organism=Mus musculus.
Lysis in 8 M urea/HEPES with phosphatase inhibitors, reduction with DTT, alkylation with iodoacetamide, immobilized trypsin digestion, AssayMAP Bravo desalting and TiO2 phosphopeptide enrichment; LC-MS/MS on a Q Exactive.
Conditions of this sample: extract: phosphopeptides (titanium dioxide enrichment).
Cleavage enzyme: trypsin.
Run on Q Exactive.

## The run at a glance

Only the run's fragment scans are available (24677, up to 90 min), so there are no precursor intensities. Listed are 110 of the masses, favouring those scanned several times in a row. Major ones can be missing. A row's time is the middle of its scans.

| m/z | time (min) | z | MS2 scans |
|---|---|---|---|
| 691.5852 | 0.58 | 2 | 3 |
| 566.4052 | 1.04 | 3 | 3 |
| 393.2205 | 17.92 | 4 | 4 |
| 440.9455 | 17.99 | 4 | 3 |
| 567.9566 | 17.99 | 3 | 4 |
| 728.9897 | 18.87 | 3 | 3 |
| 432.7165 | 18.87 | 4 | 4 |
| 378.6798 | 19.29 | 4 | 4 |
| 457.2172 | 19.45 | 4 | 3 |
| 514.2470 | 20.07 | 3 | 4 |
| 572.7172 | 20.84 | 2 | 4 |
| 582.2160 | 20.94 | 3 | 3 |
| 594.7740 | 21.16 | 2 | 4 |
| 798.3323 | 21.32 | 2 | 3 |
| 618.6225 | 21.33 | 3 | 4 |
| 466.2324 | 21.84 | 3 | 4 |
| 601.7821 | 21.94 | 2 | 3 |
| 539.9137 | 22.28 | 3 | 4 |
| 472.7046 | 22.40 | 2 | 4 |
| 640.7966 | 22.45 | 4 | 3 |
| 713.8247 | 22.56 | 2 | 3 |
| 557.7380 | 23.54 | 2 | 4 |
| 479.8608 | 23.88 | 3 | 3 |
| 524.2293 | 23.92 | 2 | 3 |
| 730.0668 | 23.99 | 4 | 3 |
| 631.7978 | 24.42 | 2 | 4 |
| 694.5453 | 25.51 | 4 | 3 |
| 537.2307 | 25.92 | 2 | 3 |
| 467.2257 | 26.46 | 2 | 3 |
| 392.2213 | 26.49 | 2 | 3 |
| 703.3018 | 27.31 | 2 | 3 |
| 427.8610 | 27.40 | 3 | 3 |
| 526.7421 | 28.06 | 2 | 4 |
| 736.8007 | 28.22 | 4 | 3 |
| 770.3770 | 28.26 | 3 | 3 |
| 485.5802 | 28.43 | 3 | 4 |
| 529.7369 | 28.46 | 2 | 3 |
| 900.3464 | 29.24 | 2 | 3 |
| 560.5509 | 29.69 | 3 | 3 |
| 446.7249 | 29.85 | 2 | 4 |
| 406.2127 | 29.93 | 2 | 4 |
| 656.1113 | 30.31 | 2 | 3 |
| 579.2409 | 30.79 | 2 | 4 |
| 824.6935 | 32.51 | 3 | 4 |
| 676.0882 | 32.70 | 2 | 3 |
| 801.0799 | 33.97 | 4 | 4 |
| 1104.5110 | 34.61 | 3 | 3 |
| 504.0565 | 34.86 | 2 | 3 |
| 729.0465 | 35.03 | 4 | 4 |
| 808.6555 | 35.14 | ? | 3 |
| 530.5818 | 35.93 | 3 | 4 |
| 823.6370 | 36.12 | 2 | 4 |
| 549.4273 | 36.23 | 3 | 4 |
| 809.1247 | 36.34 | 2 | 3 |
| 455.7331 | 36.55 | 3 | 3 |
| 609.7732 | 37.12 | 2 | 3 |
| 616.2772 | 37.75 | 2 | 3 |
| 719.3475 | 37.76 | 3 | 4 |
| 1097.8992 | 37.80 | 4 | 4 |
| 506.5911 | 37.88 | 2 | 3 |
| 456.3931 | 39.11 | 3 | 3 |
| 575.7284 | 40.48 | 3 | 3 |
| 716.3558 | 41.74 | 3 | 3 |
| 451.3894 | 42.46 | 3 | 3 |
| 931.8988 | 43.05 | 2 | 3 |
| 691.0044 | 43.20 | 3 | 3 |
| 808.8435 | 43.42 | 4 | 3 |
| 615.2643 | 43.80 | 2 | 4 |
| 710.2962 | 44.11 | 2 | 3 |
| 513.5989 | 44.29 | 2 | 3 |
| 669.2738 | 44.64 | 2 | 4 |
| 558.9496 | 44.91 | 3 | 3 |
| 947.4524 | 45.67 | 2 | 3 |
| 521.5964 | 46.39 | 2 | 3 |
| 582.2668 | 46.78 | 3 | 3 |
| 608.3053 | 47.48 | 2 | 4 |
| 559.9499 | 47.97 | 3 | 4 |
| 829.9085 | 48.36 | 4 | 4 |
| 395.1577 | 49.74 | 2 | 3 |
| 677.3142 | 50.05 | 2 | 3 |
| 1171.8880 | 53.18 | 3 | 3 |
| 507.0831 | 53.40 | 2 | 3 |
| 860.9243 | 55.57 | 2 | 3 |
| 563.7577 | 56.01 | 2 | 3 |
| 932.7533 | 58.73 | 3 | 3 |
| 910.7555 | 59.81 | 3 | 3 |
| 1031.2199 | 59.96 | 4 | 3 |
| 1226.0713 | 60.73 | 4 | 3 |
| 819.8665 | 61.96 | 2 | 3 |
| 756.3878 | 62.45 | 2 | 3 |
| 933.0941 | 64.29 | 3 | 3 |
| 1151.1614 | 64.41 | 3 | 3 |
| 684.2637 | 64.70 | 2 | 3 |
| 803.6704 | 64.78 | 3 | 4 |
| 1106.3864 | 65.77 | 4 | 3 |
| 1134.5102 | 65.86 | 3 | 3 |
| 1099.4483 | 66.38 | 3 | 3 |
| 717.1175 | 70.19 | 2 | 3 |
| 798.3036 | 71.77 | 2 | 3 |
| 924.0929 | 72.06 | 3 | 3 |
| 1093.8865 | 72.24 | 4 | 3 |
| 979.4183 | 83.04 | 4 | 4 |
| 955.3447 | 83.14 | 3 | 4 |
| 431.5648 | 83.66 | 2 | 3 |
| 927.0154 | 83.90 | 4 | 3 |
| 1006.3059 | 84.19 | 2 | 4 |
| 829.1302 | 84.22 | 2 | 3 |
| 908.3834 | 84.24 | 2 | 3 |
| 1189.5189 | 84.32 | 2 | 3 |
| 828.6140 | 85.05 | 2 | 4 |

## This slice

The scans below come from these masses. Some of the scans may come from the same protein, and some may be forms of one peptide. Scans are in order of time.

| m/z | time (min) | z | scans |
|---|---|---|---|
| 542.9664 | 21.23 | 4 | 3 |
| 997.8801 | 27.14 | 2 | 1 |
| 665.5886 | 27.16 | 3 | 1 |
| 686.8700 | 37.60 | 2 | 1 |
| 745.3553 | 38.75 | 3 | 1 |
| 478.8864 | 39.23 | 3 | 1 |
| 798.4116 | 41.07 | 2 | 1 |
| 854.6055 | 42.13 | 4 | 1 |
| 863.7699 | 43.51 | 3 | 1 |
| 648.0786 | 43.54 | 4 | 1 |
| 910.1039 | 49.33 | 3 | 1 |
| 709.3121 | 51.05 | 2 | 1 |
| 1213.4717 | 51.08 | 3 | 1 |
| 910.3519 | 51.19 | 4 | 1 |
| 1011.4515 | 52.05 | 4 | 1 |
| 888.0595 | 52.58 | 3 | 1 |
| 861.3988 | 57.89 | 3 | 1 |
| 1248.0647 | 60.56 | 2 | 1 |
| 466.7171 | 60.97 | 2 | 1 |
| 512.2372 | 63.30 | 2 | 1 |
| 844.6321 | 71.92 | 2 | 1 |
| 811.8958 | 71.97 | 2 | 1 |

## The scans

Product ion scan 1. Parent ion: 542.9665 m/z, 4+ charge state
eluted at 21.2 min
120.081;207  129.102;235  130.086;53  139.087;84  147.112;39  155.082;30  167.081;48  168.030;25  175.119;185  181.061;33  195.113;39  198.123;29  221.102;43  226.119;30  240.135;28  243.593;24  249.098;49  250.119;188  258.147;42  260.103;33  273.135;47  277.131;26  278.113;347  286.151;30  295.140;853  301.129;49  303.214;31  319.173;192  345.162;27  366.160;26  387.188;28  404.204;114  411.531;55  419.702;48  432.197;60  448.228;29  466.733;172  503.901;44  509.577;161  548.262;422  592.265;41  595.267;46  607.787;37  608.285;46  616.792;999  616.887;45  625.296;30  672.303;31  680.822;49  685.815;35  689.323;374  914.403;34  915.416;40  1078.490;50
Suggested sequence: unidentified

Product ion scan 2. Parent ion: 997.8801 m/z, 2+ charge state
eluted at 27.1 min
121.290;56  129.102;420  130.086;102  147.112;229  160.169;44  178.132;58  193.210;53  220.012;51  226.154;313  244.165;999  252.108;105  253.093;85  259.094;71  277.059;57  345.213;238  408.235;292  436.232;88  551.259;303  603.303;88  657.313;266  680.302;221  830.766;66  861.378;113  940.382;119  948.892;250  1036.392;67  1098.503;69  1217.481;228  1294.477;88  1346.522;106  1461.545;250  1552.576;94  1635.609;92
Suggested sequence: LANHDEGS[Phospho]DDEEEETPK, probability 99%
Protein: Coiled-coil and C2 domain-containing protein 1A (Cc2d1a, Q8K1A6)
Labelled peaks:
147.112 → y1
244.165 → y2
345.213 → y3
603.303 → y5
861.378 → y7
436.232 → b4
551.259 → b5
680.302 → b6
129.102 → y1-18
130.086 → y1-17
226.154 → y2-18
1217.481 → y11-98
1346.522 → y12-98
1461.545 → y13-98
1036.392 → b10-98
1294.477 → b12-98
1552.576 → b14-98
408.235 → a4
948.892 → p-98^2
252.108 → int NH
253.093 → int HD
259.094 → int EE

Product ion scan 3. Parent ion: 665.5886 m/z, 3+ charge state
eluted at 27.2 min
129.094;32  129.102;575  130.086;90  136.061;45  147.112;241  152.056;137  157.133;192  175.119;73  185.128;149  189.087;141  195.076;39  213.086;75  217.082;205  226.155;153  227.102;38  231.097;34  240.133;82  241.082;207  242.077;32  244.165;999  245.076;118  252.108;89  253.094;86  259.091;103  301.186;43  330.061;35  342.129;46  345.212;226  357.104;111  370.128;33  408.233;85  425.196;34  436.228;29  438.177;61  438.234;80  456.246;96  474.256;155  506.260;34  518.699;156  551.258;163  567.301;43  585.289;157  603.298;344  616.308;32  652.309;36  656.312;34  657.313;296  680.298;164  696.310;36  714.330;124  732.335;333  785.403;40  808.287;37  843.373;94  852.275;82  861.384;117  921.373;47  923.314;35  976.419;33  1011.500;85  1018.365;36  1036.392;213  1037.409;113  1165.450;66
Same neutral mass as scan 2, in a different charge state and at about the same time. The peaks in common include scan 2's b4, b5, b6, y1, y2, y3, y5 and y7.
Suggested sequence: LANHDEGS[Phospho]DDEEEETPK, probability 99%
Protein: Coiled-coil and C2 domain-containing protein 1A (Cc2d1a, Q8K1A6)
Labelled peaks:
147.112 → y1
244.165 → y2
345.212 → y3
474.256 → y4
603.298 → y5
732.335 → y6
861.384 → y7
976.419 → y8
185.128 → b2
436.228 → b4
551.258 → b5
680.298 → b6
129.102 → y1-18
130.086 → y1-17
226.155 → y2-18
456.246 → y4-18
585.289 → y5-18
714.330 → y6-18
843.373 → y7-18
921.373 → b9-98
1036.392 → b10-98
518.699 → b10-98^2
157.133 → a2
408.233 → a4
652.309 → a6
213.086 → int ET-18
217.082 → int DE-28
231.097 → int ET
241.082 → int EE-18
245.076 → int DE
252.108 → int NH
253.094 → int HD
259.091 → int EE

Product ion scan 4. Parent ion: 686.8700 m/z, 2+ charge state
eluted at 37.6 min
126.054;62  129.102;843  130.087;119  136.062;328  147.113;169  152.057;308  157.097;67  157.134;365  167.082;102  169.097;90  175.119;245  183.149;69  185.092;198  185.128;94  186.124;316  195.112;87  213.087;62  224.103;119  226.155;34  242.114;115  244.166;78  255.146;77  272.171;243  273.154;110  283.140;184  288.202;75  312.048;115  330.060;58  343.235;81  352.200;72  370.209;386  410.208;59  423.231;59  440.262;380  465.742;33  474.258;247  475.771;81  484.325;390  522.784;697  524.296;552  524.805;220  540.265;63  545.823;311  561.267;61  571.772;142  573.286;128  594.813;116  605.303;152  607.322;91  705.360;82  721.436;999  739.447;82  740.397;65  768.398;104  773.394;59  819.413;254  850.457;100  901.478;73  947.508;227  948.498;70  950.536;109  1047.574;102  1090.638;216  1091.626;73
Suggested sequence: AIPSGKPAS[Phospho]PVLR, probability 99%
Protein: DNA polymerase alpha catalytic subunit (Pola1, P33609)
Labelled peaks:
175.119 → y1
288.202 → y2
484.325 → y4
819.413 → y7
410.208 → y7^2
947.508 → y8
474.258 → y8^2
594.813 → y11^2
185.128 → b2
721.436 → y7-98
465.742 → y8-17^2
1090.638 → y11-98
545.823 → y11-98^2
157.134 → a2
224.103 → int PSG-18
242.114 → int PSG
255.146 → int SGK-18
273.154 → int SGK
370.209 → int PSGK

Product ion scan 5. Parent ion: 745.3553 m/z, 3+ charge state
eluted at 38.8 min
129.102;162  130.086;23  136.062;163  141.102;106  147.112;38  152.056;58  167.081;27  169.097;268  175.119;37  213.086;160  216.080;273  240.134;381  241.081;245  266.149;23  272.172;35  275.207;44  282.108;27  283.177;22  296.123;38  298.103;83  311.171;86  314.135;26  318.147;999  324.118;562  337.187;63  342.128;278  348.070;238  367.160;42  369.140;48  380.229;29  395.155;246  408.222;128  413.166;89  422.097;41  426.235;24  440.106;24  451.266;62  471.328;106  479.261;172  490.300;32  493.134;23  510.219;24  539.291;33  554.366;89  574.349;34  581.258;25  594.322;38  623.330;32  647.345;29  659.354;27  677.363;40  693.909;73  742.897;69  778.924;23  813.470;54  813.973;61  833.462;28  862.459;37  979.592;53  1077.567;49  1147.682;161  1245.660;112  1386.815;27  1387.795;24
Suggested sequence: [Acetyl]-S[Phospho]ETAPAAPAAPAPAEKT[Phospho]PVKK, probability 95%
Protein: Histone H1.4 (H1-4, P43274)
Labelled peaks:
147.112 → y1
275.207 → y2
471.328 → y4
1077.567 → y9
539.291 → y9^2
1245.660 → y11
623.330 → y11^2
742.897 → y14^2
862.459 → y17^2
440.106 → b3
129.102 → y1-18
130.086 → y1-17
554.366 → y5-98
979.592 → y9-98
490.300 → y9-98^2
1147.682 → y11-98
574.349 → y11-98^2
1386.815 → y14-98
693.909 → y14-98^2
813.470 → y17-98^2
241.081 → b2-98
342.128 → b3-98
422.097 → b3-18
413.166 → b4-98
493.134 → b4-18
510.219 → b5-98
581.258 → b6-98
240.134 → int APA
266.149 → int PAP
311.171 → int APAA
337.187 → int PAAP
408.222 → int PAAPA
426.235 → int PAEK
479.261 → int PAAPAA
594.322 → int PAPAEK
813.973 → y17-98^2 iso1

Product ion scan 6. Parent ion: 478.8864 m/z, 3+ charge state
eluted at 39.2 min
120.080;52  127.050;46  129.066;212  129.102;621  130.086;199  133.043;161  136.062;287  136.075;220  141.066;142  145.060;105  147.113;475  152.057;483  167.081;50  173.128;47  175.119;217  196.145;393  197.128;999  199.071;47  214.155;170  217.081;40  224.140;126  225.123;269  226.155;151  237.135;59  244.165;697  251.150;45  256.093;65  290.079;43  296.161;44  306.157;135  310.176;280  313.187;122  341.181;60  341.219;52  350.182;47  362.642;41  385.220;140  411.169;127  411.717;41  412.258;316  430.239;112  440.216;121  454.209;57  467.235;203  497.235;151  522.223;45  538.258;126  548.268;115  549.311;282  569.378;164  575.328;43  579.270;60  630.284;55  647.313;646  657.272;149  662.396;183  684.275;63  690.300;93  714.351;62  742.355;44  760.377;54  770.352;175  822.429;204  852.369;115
Suggested sequence: QLGSEC[Carbamidomethyl]LHVS[Phospho]PK, probability 99%
Protein: Acyl-coenzyme A thioesterase 1 (Acot1, O55137)
Labelled peaks:
147.113 → y1
244.165 → y2
411.169 → y3
760.377 → y6
129.102 → y1-18
130.086 → y1-17
226.155 → y2-18
313.187 → y3-98
412.258 → y4-98
549.311 → y5-98
662.396 → y6-98
742.355 → y6-18
822.429 → y7-98
411.717 → y7-98^2
548.268 → y10-98^2
224.140 → b2-18
225.123 → b2-17
497.235 → b5-18
657.272 → b6-18
770.352 → b7-18
454.209 → b8-18^2
214.155 → a2
133.043 → immonium C(cam)

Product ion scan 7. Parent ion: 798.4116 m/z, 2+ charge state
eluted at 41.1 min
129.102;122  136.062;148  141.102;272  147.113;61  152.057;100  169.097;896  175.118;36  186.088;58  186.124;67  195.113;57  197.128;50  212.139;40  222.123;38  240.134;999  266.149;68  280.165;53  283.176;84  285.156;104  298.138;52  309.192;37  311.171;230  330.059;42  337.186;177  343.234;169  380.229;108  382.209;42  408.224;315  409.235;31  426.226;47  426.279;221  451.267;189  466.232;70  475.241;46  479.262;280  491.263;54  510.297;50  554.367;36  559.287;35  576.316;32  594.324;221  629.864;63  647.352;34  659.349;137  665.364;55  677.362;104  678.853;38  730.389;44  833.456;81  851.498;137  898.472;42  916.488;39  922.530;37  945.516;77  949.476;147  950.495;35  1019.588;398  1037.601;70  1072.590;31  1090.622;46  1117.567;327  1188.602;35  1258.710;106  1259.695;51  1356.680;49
Suggested sequence: PAAPAAPAPAEKT[Phospho]PVK, probability 99%
Protein: Histone H1.4 (H1-4, P43274)
Labelled peaks:
147.113 → y1
343.234 → y3
949.476 → y8
475.241 → y8^2
1117.567 → y10
559.287 → y10^2
1188.602 → y11
1356.680 → y13
678.853 → y13^2
169.097 → b2
240.134 → b3
337.186 → b4
408.224 → b5
479.262 → b6
576.316 → b7
647.352 → b8
129.102 → y1-18
554.367 → y5-98
851.498 → y8-98
466.232 → y8-18^2
922.530 → y9-98
1019.588 → y10-98
510.297 → y10-98^2
1090.622 → y11-98
1258.710 → y13-98
629.864 → y13-98^2
222.123 → b3-18
141.102 → a2
212.139 → a3
309.192 → a4
380.229 → a5
451.267 → a6
197.128 → int PV
266.149 → int PAP
298.138 → int PAE
311.171 → int AAPA
594.324 → int PAPAEK

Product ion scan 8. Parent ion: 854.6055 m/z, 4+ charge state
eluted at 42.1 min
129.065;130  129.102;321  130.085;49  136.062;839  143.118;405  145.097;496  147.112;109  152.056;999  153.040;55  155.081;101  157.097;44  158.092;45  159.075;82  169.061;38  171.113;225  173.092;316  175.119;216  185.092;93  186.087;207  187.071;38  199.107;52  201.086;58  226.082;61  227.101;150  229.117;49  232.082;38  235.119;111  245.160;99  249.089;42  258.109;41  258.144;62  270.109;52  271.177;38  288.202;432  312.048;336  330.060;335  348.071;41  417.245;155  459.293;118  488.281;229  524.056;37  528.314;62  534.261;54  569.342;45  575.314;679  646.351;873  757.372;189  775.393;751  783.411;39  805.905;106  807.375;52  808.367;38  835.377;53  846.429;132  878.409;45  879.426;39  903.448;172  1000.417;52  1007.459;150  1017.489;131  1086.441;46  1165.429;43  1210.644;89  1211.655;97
Suggested sequence: TAMST[Phospho]PHVAEPAENEHDEQDENGAEASAELR, probability 65%; or TAMS[Phospho]TPHVAEPAENEHDEQDENGAEASAELR, probability 35%
These differ only in where the modification sits.
Protein: Moesin (Msn, P26041)
Labelled peaks under the best match:
175.119 → y1
288.202 → y2
417.245 → y3
488.281 → y4
575.314 → y5
646.351 → y6
775.393 → y7
846.429 → y8
903.448 → y9
1017.489 → y10
173.092 → b2
158.092 → y1-17
271.177 → y2-17
155.081 → b2-18
807.375 → b8-98
878.409 → b9-98
1007.459 → b10-98
1086.441 → b20-98^2
145.097 → a2
129.065 → int GA
143.118 → int VA-28
159.075 → int AS
171.113 → int VA
199.107 → int EP-28
201.086 → int AE
227.101 → int EP
235.119 → int PH
258.109 → int EQ

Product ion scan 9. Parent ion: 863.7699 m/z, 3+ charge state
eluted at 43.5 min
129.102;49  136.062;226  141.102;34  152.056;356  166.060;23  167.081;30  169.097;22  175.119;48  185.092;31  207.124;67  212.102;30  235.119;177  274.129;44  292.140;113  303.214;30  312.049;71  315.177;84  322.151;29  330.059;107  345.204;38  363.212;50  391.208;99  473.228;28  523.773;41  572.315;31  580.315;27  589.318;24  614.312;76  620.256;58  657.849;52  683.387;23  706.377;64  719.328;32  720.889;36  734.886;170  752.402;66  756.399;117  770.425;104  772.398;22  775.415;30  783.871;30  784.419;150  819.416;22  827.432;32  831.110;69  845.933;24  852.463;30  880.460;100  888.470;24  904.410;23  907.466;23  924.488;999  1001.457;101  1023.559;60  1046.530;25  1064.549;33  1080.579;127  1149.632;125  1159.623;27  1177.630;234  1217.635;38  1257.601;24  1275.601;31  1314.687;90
Suggested sequence: ASRPLSAS[Phospho]QPSLPHGVPAPSPAASAR, probability 75%; or ASRPLSASQPS[Phospho]LPHGVPAPSPAASAR, probability 20%
These differ only in where the modification sits.
Protein: Potassium/sodium hyperpolarization-activated cyclic nucleotide-gated channel 2 (Hcn2, O88703)
Labelled peaks under the best match:
175.119 → y1
572.315 → y6
756.399 → y8
827.432 → y9
924.488 → y10
1023.559 → y11
1080.579 → y12
1217.635 → y13
1314.687 → y14
657.849 → y14^2
315.177 → b3
683.387 → b7
1275.601 → b12
783.871 → b15^2
907.466 → y10-17
752.402 → b8-98
880.460 → b9-98
1064.549 → b11-98
1177.630 → b12-98
1257.601 → b12-18
589.318 → b12-98^2
706.377 → b14-98^2
734.886 → b15-98^2
784.419 → b16-98^2
831.110 → p-98^3
141.102 → int PA-28
167.081 → int PS-18
169.097 → int PA
185.092 → int PS
207.124 → int PH-28
235.119 → int PH
292.140 → int PHG
391.208 → int PHGV

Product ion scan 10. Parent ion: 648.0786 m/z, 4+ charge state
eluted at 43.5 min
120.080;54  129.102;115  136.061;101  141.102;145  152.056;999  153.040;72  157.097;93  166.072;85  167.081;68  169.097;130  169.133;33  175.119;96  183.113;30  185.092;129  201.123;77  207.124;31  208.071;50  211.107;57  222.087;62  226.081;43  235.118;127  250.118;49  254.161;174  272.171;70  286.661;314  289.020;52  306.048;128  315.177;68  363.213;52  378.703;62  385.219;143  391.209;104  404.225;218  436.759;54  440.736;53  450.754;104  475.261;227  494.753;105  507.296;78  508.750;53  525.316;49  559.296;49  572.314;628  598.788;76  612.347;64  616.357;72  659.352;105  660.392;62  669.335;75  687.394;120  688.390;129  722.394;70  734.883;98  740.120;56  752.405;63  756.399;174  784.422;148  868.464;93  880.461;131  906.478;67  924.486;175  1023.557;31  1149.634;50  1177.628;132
Suggested sequence: ASRPLSAS[Phospho]QPSLPHGVPAPSPAASAR, probability 90%; or ASRPLS[Phospho]ASQPSLPHGVPAPSPAASAR, probability 5%
These differ only in where the modification sits.
Protein: Potassium/sodium hyperpolarization-activated cyclic nucleotide-gated channel 2 (Hcn2, O88703)
Labelled peaks under the best match:
175.119 → y1
404.225 → y4
475.261 → y5
572.314 → y6
286.661 → y6^2
659.352 → y7
756.399 → y8
378.703 → y8^2
924.486 → y10
1023.557 → y11
315.177 → b3
525.316 → b5
612.347 → b6
906.478 → y10-18
752.405 → b8-98
880.461 → b9-98
440.736 → b9-98^2
1177.628 → b12-98
734.883 → b15-98^2
784.422 → b16-98^2
868.464 → b18-98^2
129.102 → int GV-28
141.102 → int PA-28
157.097 → int GV
167.081 → int PS-18
169.097 → int PA
183.113 → int LS-18
185.092 → int PS
201.123 → int LS
207.124 → int PH-28
235.118 → int PH
254.161 → int RP
391.209 → int PHGV
559.296 → int PHGVPA

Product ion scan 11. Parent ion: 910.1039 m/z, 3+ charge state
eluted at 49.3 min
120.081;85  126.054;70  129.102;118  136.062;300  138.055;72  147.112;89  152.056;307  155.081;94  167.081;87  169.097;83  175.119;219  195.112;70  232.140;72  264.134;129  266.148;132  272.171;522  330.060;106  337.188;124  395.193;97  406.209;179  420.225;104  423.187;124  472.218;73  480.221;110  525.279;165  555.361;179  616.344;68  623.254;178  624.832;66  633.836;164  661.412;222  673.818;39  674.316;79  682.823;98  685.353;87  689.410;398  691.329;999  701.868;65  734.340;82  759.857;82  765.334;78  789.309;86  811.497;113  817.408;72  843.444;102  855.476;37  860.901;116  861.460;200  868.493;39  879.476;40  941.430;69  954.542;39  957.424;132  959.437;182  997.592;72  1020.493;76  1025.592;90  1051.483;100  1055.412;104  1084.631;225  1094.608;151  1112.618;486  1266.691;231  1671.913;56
Suggested sequence: RAPPGPLPPAASPGPPAAS[Phospho]PPAAPSS[Phospho]PR, probability 85%; or RAPPGPLPPAASPGPPAAS[Phospho]PPAAPS[Phospho]SPR, probability 5%
These differ only in where the modification sits.
Protein: Potassium/sodium hyperpolarization-activated cyclic nucleotide-gated channel 2 (Hcn2, O88703)
Labelled peaks under the best match:
175.119 → y1
272.171 → y2
623.254 → y5
765.334 → y7
959.437 → y9
480.221 → y9^2
689.410 → b7
954.542 → b10
1025.592 → b11
1112.618 → b12
1266.691 → b14
525.279 → y5-98
423.187 → y8-17^2
861.460 → y9-98
941.430 → y9-18
682.823 → y14-98^2
759.857 → y16-98^2
1094.608 → b12-18
1671.913 → b19-98
661.412 → a7
997.592 → a11
1084.631 → a12
266.148 → int APP
337.188 → int PPAA
420.225 → int PGPPA

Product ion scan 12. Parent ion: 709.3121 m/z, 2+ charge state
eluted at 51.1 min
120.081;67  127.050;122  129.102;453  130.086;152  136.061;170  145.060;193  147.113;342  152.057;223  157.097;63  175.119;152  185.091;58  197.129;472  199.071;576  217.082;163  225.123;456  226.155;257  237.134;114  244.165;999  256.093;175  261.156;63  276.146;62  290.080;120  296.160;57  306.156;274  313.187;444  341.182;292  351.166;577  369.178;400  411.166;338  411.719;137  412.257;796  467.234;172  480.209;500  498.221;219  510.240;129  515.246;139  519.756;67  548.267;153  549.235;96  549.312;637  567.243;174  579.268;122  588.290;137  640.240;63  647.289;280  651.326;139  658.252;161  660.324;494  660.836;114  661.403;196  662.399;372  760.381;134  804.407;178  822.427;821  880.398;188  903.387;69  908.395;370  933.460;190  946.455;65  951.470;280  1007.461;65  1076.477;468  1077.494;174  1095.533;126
Compared with scan 6, this peptide measures about 17.03 Da lighter. Shared peaks include that scan's y1, y2, y3 and y6.
Suggested sequence: [Gln->pyro-Glu]-QLGSEC[Carbamidomethyl]LHVS[Phospho]PK, probability 99%
Protein: Acyl-coenzyme A thioesterase 1 (Acot1, O55137)
Labelled peaks:
147.113 → y1
244.165 → y2
411.166 → y3
510.240 → y4
647.289 → y5
760.381 → y6
225.123 → b2
369.178 → b4
498.221 → b5
658.252 → b6
908.395 → b8
1007.461 → b9
129.102 → y1-18
130.086 → y1-17
226.155 → y2-18
313.187 → y3-98
412.257 → y4-98
549.312 → y5-98
662.399 → y6-98
822.427 → y7-98
903.387 → y7-17
411.719 → y7-98^2
951.470 → y8-98
519.756 → y9-98^2
1095.533 → y10-98
548.267 → y10-98^2
351.166 → b4-18
480.209 → b5-18
640.240 → b6-18
1076.477 → b10-98
197.129 → a2
341.182 → a4
880.398 → a8
660.324 → p-98^2
127.050 → int GS-18
145.060 → int GS
199.071 → int SE-18
217.082 → int SE
237.134 → int HV
290.080 → int EC[Carbamidomethyl]

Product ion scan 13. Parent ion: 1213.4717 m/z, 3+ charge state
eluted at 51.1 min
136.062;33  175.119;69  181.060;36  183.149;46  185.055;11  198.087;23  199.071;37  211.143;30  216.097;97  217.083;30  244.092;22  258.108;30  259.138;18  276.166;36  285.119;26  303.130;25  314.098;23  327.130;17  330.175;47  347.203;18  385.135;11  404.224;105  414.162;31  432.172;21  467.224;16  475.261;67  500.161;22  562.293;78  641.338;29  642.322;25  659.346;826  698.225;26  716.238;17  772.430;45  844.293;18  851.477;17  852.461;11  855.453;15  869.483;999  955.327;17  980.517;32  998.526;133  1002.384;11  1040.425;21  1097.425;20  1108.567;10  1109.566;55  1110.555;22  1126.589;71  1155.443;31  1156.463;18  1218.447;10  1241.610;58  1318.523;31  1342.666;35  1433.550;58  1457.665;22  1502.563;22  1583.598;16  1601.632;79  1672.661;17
Suggested sequence: SQSELDDQHDYDS[Phospho]VAS[Phospho]DEDTDQEPLPSAGATR, probability 98%
Protein: ARF GTPase-activating protein GIT1 (Git1, Q68FF6)
Labelled peaks:
175.119 → y1
276.166 → y2
347.203 → y3
404.224 → y4
475.261 → y5
562.293 → y6
659.346 → y7
330.175 → y7^2
772.430 → y8
869.483 → y9
998.526 → y10
1126.589 → y11
1241.610 → y12
1342.666 → y13
216.097 → b2
303.130 → b3
432.172 → b4
1040.425 → b9
1155.443 → b10
1318.523 → b11
1433.550 → b12
259.138 → y2-17
641.338 → y7-18
642.322 → y7-17
851.477 → y9-18
852.461 → y9-17
980.517 → y10-18
1108.567 → y11-18
1109.566 → y11-17
198.087 → b2-18
199.071 → b2-17
285.119 → b3-18
414.162 → b4-18
1502.563 → b13-98
1601.632 → b14-98
1672.661 → b15-98
183.149 → int PL-28
211.143 → int PL
217.083 → int SE
244.092 → int DQ
258.108 → int QE

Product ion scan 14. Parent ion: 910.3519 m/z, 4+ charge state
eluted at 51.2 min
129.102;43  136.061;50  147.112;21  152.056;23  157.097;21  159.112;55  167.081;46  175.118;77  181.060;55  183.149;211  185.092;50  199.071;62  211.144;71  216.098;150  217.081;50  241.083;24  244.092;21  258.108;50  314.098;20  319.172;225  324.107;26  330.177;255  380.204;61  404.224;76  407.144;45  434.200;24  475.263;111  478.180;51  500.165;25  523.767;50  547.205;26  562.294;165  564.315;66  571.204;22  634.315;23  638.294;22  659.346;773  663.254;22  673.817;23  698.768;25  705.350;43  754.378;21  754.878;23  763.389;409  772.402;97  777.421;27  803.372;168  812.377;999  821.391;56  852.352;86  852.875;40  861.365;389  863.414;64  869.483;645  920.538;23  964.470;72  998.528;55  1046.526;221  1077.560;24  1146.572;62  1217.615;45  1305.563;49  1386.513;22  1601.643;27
Suggested sequence: SQS[Phospho]ELDDQHDYDSVAS[Phospho]DEDTDQEPLPSAGATR, probability 35%; or SQS[Phospho]ELDDQHDYDS[Phospho]VASDEDTDQEPLPSAGATR, probability 15%; or SQS[Phospho]ELDDQHDYDSVASDEDT[Phospho]DQEPLPSAGATR, probability 15%; or SQSELDDQHDYDS[Phospho]VAS[Phospho]DEDTDQEPLPSAGATR, probability 10%
These differ only in where the modification sits.
Protein: ARF GTPase-activating protein GIT1 (Git1, Q68FF6), if the peptide is right
Labelled peaks under the best match:
175.118 → y1
404.224 → y4
475.263 → y5
562.294 → y6
659.346 → y7
330.177 → y7^2
869.483 → y9
998.528 → y10
216.098 → b2
199.071 → b2-17
1601.643 → b14-98

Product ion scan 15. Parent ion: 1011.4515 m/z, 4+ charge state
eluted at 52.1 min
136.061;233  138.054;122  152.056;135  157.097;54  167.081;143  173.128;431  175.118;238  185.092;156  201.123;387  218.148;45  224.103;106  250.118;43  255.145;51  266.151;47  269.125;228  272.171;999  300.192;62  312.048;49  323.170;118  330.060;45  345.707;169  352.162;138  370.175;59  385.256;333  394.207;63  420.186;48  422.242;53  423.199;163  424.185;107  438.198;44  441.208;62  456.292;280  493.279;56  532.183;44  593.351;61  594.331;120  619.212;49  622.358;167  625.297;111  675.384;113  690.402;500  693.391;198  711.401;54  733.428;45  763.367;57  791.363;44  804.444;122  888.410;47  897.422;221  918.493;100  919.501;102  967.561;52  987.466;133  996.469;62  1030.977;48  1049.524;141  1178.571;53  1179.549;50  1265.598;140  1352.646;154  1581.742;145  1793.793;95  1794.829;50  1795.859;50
Suggested sequence: TVVGPSVAPGNTAPS[Phospho]PSSPTS[Phospho]PTPDGTASSEMNNPHAIPR, probability 30%; or TVVGPSVAPGNTAPSPSS[Phospho]PTS[Phospho]PTPDGTASSEMNNPHAIPR, probability 25%; or TVVGPSVAPGNTAPS[Phospho]PSSPTSPT[Phospho]PDGTASSEMNNPHAIPR, probability 10%; or TVVGPSVAPGNTAPSPS[Phospho]SPTS[Phospho]PTPDGTASSEMNNPHAIPR, probability 5%
These differ only in where the modification sits.
Protein: Protein numb homolog (Numb, Q9QZS3), if the peptide is right
Labelled peaks under the best match:
175.118 → y1
272.171 → y2
385.256 → y3
456.292 → y4
593.351 → y5
690.402 → y6
345.707 → y6^2
804.444 → y7
918.493 → y8
1049.524 → y9
1178.571 → y10
1265.598 → y11
1352.646 → y12
1581.742 → y15
791.363 → y15^2
1793.793 → y17
897.422 → y17^2
996.469 → y19^2
201.123 → b2
300.192 → b3
711.401 → b8
255.145 → y2-17
394.207 → y7-17^2
888.410 → y17-18^2
987.466 → y19-18^2
1030.977 → y20-98^2
1794.829 → y36-98^2
622.358 → b7-18
693.391 → b8-18
173.128 → a2
157.097 → int VG
167.081 → int PS-18
185.092 → int PS
269.125 → int PGN
370.175 → int PGNT
441.208 → int PGNTA
919.501 → y8 iso1

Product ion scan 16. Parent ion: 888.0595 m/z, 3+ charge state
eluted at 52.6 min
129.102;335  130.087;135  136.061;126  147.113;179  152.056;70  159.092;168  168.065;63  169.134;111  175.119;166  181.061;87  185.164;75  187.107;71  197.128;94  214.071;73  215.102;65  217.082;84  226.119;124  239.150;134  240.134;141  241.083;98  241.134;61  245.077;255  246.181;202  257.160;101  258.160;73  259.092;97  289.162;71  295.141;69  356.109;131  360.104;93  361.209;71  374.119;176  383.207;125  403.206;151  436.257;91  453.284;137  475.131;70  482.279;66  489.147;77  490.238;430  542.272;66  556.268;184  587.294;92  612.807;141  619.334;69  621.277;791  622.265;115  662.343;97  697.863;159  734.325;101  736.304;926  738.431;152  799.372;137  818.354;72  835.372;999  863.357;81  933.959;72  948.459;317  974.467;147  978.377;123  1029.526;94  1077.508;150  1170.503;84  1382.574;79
Suggested sequence: KQPVWVDEDDEDEEIVDMSNNR, probability 99%
Protein: U3 small nucleolar RNA-associated protein 18 homolog (Utp18, Q5SSI6)
Labelled peaks:
175.119 → y1
289.162 → y2
403.206 → y3
490.238 → y4
621.277 → y5
736.304 → y6
835.372 → y7
948.459 → y8
1077.508 → y9
257.160 → b2
453.284 → b4
738.431 → b6
818.354 → y7-17
239.150 → b2-18
240.134 → b2-17
436.257 → b4-17
361.209 → b6-17^2
169.134 → int PV-28
187.107 → int VD-28
197.128 → int PV
215.102 → int VD
217.082 → int DE-28
226.119 → int QP
241.083 → int EE-18
245.077 → int DE
259.092 → int EE
356.109 → int EDE-18
360.104 → int DED
374.119 → int EDE
383.207 → int PVW
475.131 → int DEDD
482.279 → int PVWV
489.147 → int EDDE
159.092 → immonium W

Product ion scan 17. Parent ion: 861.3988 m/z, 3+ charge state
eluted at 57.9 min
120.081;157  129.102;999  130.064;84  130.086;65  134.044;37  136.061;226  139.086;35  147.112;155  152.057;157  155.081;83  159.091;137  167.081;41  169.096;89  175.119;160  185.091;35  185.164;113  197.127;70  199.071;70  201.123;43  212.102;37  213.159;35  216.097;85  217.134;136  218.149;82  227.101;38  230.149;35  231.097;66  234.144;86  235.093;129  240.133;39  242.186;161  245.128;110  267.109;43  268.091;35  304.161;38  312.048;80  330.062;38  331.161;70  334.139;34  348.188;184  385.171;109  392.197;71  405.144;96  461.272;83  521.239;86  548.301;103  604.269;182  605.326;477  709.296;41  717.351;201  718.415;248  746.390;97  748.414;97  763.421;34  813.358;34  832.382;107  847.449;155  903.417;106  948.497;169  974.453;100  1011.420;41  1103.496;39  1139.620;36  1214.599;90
Suggested sequence: LKPFFEGMSQSS[Phospho]SQTEIGSLNSK, probability 30%; or LKPFFEGMSQS[Phospho]SSQTEIGSLNSK, probability 25%; or LKPFFEGMSQSSS[Phospho]QTEIGSLNSK, probability 20%; or LKPFFEGMS[Phospho]QSSSQTEIGSLNSK, probability 15%
These differ only in where the modification sits.
Protein: Phosphofurin acidic cluster sorting protein 1 (Pacs1, Q8K212)
Labelled peaks under the best match:
147.112 → y1
234.144 → y2
348.188 → y3
461.272 → y4
548.301 → y5
605.326 → y6
718.415 → y7
847.449 → y8
948.497 → y9
242.186 → b2
129.102 → y1-18
130.086 → y1-17
331.161 → y3-17
334.139 → int FEG
392.197 → int PFF
405.144 → int EGMS
521.239 → int PFFE
709.296 → int PFFEGM
120.081 → immonium F

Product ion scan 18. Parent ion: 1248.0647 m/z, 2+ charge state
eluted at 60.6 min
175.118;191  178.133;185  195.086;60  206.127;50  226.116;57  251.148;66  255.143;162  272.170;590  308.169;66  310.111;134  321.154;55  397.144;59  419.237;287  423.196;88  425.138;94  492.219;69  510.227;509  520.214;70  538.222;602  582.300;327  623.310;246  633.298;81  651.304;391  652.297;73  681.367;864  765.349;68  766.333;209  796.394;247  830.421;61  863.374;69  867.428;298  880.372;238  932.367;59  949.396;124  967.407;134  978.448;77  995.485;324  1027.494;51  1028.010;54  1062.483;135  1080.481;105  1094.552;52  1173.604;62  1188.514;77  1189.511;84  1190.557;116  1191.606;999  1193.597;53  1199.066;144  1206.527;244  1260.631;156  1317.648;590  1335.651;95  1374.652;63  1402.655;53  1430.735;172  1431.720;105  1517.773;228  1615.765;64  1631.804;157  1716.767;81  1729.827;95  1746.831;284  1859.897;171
Suggested sequence: LDDGHLNNS[Phospho]LGSPVQADVYFPR via the M+1 peak, probability 90%
Protein: Galectin-related protein (Lgalsl, Q8VED9)
Labelled peaks:
175.118 → y1
272.170 → y2
419.237 → y3
582.300 → y4
681.367 → y5
796.394 → y6
867.428 → y7
995.485 → y8
1094.552 → y9
1191.606 → y10
1335.651 → y12
538.222 → b5
651.304 → b6
765.349 → b7
255.143 → y2-17
1173.604 → y10-18
1260.631 → y11-18
1317.648 → y12-18
1430.735 → y13-18
1431.720 → y13-17
1517.773 → y14-98
1631.804 → y15-98
520.214 → b5-18
633.298 → b6-18
510.227 → a5
623.310 → a6
195.086 → int GH
251.148 → int HL
308.169 → int GHL
310.111 → int DGH
423.196 → int DGHL
425.138 → int DDGH

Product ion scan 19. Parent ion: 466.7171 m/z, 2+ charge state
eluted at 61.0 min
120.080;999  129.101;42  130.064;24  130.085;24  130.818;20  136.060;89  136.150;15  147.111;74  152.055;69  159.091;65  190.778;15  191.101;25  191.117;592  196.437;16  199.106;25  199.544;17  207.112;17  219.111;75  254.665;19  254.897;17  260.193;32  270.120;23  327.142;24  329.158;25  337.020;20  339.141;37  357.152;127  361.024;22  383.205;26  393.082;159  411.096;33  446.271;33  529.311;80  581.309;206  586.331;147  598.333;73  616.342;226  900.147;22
Suggested sequence: AFST[Phospho]WLK, probability 60%; or AFS[Phospho]TWLK, probability 35%
These differ only in where the modification sits.
Protein: Moesin (Msn, P26041)
Labelled peaks under the best match:
147.111 → y1
260.193 → y2
446.271 → y3
219.111 → b2
129.101 → y1-18
130.085 → y1-17
529.311 → y4-98
616.342 → y5-98
191.117 → a2
120.080 → immonium F
159.091 → immonium W

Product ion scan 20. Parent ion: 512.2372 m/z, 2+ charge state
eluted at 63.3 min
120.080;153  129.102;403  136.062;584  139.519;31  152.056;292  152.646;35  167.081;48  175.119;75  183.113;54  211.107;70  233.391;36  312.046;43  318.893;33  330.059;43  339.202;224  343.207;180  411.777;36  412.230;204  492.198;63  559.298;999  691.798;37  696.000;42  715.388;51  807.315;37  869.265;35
Suggested sequence: unknown

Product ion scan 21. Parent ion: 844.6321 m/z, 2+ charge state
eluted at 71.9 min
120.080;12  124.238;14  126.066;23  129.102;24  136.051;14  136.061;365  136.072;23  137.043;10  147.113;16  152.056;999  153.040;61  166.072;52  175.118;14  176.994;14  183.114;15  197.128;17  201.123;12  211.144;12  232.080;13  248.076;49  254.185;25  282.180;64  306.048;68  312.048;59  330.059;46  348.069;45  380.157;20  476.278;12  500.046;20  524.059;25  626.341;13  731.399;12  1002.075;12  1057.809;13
Suggested sequence: none found

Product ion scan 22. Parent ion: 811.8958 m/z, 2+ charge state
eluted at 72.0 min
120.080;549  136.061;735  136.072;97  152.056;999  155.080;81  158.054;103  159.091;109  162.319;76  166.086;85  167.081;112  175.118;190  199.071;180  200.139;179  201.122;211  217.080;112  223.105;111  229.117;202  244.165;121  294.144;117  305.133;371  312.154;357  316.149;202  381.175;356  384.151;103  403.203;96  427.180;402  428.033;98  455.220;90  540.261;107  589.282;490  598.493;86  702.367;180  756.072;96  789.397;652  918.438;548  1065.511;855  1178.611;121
Suggested sequence: ESLDLFESIWNNR, probability 99%
Protein: Guanine nucleotide-binding protein G(olf) subunit alpha (Gnal, Q8CGK7)
Labelled peaks:
175.118 → y1
403.203 → y3
589.282 → y4
702.367 → y5
789.397 → y6
918.438 → y7
1065.511 → y8
217.080 → b2
199.071 → b2-18
312.154 → b3-18
427.180 → b4-18
540.261 → b5-18
201.122 → int SL
229.117 → int LD
316.149 → int SLD
120.080 → immonium F
159.091 → immonium W

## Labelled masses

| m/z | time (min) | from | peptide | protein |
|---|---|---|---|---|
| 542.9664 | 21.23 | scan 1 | unknown | - |
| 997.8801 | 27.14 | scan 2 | LANHDEGS[Phospho]DDEEEETPK | Cc2d1a |
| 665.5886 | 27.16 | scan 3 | LANHDEGS[Phospho]DDEEEETPK | Cc2d1a |
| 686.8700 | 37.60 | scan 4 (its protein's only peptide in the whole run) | AIPSGKPAS[Phospho]PVLR | Pola1 (rests on one peptide) |
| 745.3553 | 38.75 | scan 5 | [Acetyl]-S[Phospho]ETAPAAPAAPAPAEKT[Phospho]PVKK | H1-4 |
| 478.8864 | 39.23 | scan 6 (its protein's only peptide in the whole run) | QLGSEC[Carbamidomethyl]LHVS[Phospho]PK | Acot1 (rests on one peptide) |
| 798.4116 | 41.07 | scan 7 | PAAPAAPAPAEKT[Phospho]PVK | H1-4 |
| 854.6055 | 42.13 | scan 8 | TAMST[Phospho]PHVAEPAENEHDEQDENGAEASAELR (site uncertain) | Msn |
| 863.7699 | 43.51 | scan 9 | ASRPLSAS[Phospho]QPSLPHGVPAPSPAASAR (site uncertain) | Hcn2 |
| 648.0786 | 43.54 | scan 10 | ASRPLSAS[Phospho]QPSLPHGVPAPSPAASAR (site uncertain) | Hcn2 |
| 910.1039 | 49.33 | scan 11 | RAPPGPLPPAASPGPPAAS[Phospho]PPAAPSS[Phospho]PR (site uncertain) | Hcn2 |
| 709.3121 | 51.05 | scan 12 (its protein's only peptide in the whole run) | [Gln->pyro-Glu]-QLGSEC[Carbamidomethyl]LHVS[Phospho]PK | Acot1 (rests on one peptide) |
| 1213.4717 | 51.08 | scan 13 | SQSELDDQHDYDS[Phospho]VAS[Phospho]DEDTDQEPLPSAGATR | Git1 |
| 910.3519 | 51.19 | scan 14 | SQS[Phospho]ELDDQHDYDSVAS[Phospho]DEDTDQEPLPSAGATR (only a guess) | Git1, if the peptide is right |
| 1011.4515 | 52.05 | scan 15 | TVVGPSVAPGNTAPS[Phospho]PSSPTS[Phospho]PTPDGTASSEMNNPHAIPR (only a guess) | Numb, if the peptide is right |
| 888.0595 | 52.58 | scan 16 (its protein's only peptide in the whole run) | KQPVWVDEDDEDEEIVDMSNNR | Utp18 (rests on one peptide) |
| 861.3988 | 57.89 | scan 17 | LKPFFEGMSQSS[Phospho]SQTEIGSLNSK (site uncertain) | Pacs1 |
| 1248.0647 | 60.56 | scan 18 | LDDGHLNNS[Phospho]LGSPVQADVYFPR via the M+1 peak | Lgalsl |
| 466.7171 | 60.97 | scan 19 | AFST[Phospho]WLK (site uncertain) | Msn |
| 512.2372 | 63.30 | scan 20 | unknown | - |
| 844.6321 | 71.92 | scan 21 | unknown | - |
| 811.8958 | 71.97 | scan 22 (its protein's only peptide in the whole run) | ESLDLFESIWNNR | Gnal (rests on one peptide) |

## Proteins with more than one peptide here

- Scans 5 and 7: 2 peptides of Histone H1.4 (H1-4, P43274). These scans cover residues 2-22 of its 219 residues.
- Scans 8 and 19: 2 peptides of Moesin (Msn, P26041). These scans cover residues 54-60 and 465-495 of its 577 residues.
- Scans 9, 10 and 11: 2 peptides of Potassium/sodium hyperpolarization-activated cyclic nucleotide-gated channel 2 (Hcn2, O88703). These scans cover residues 732-759 and 788-813 of its 863 residues.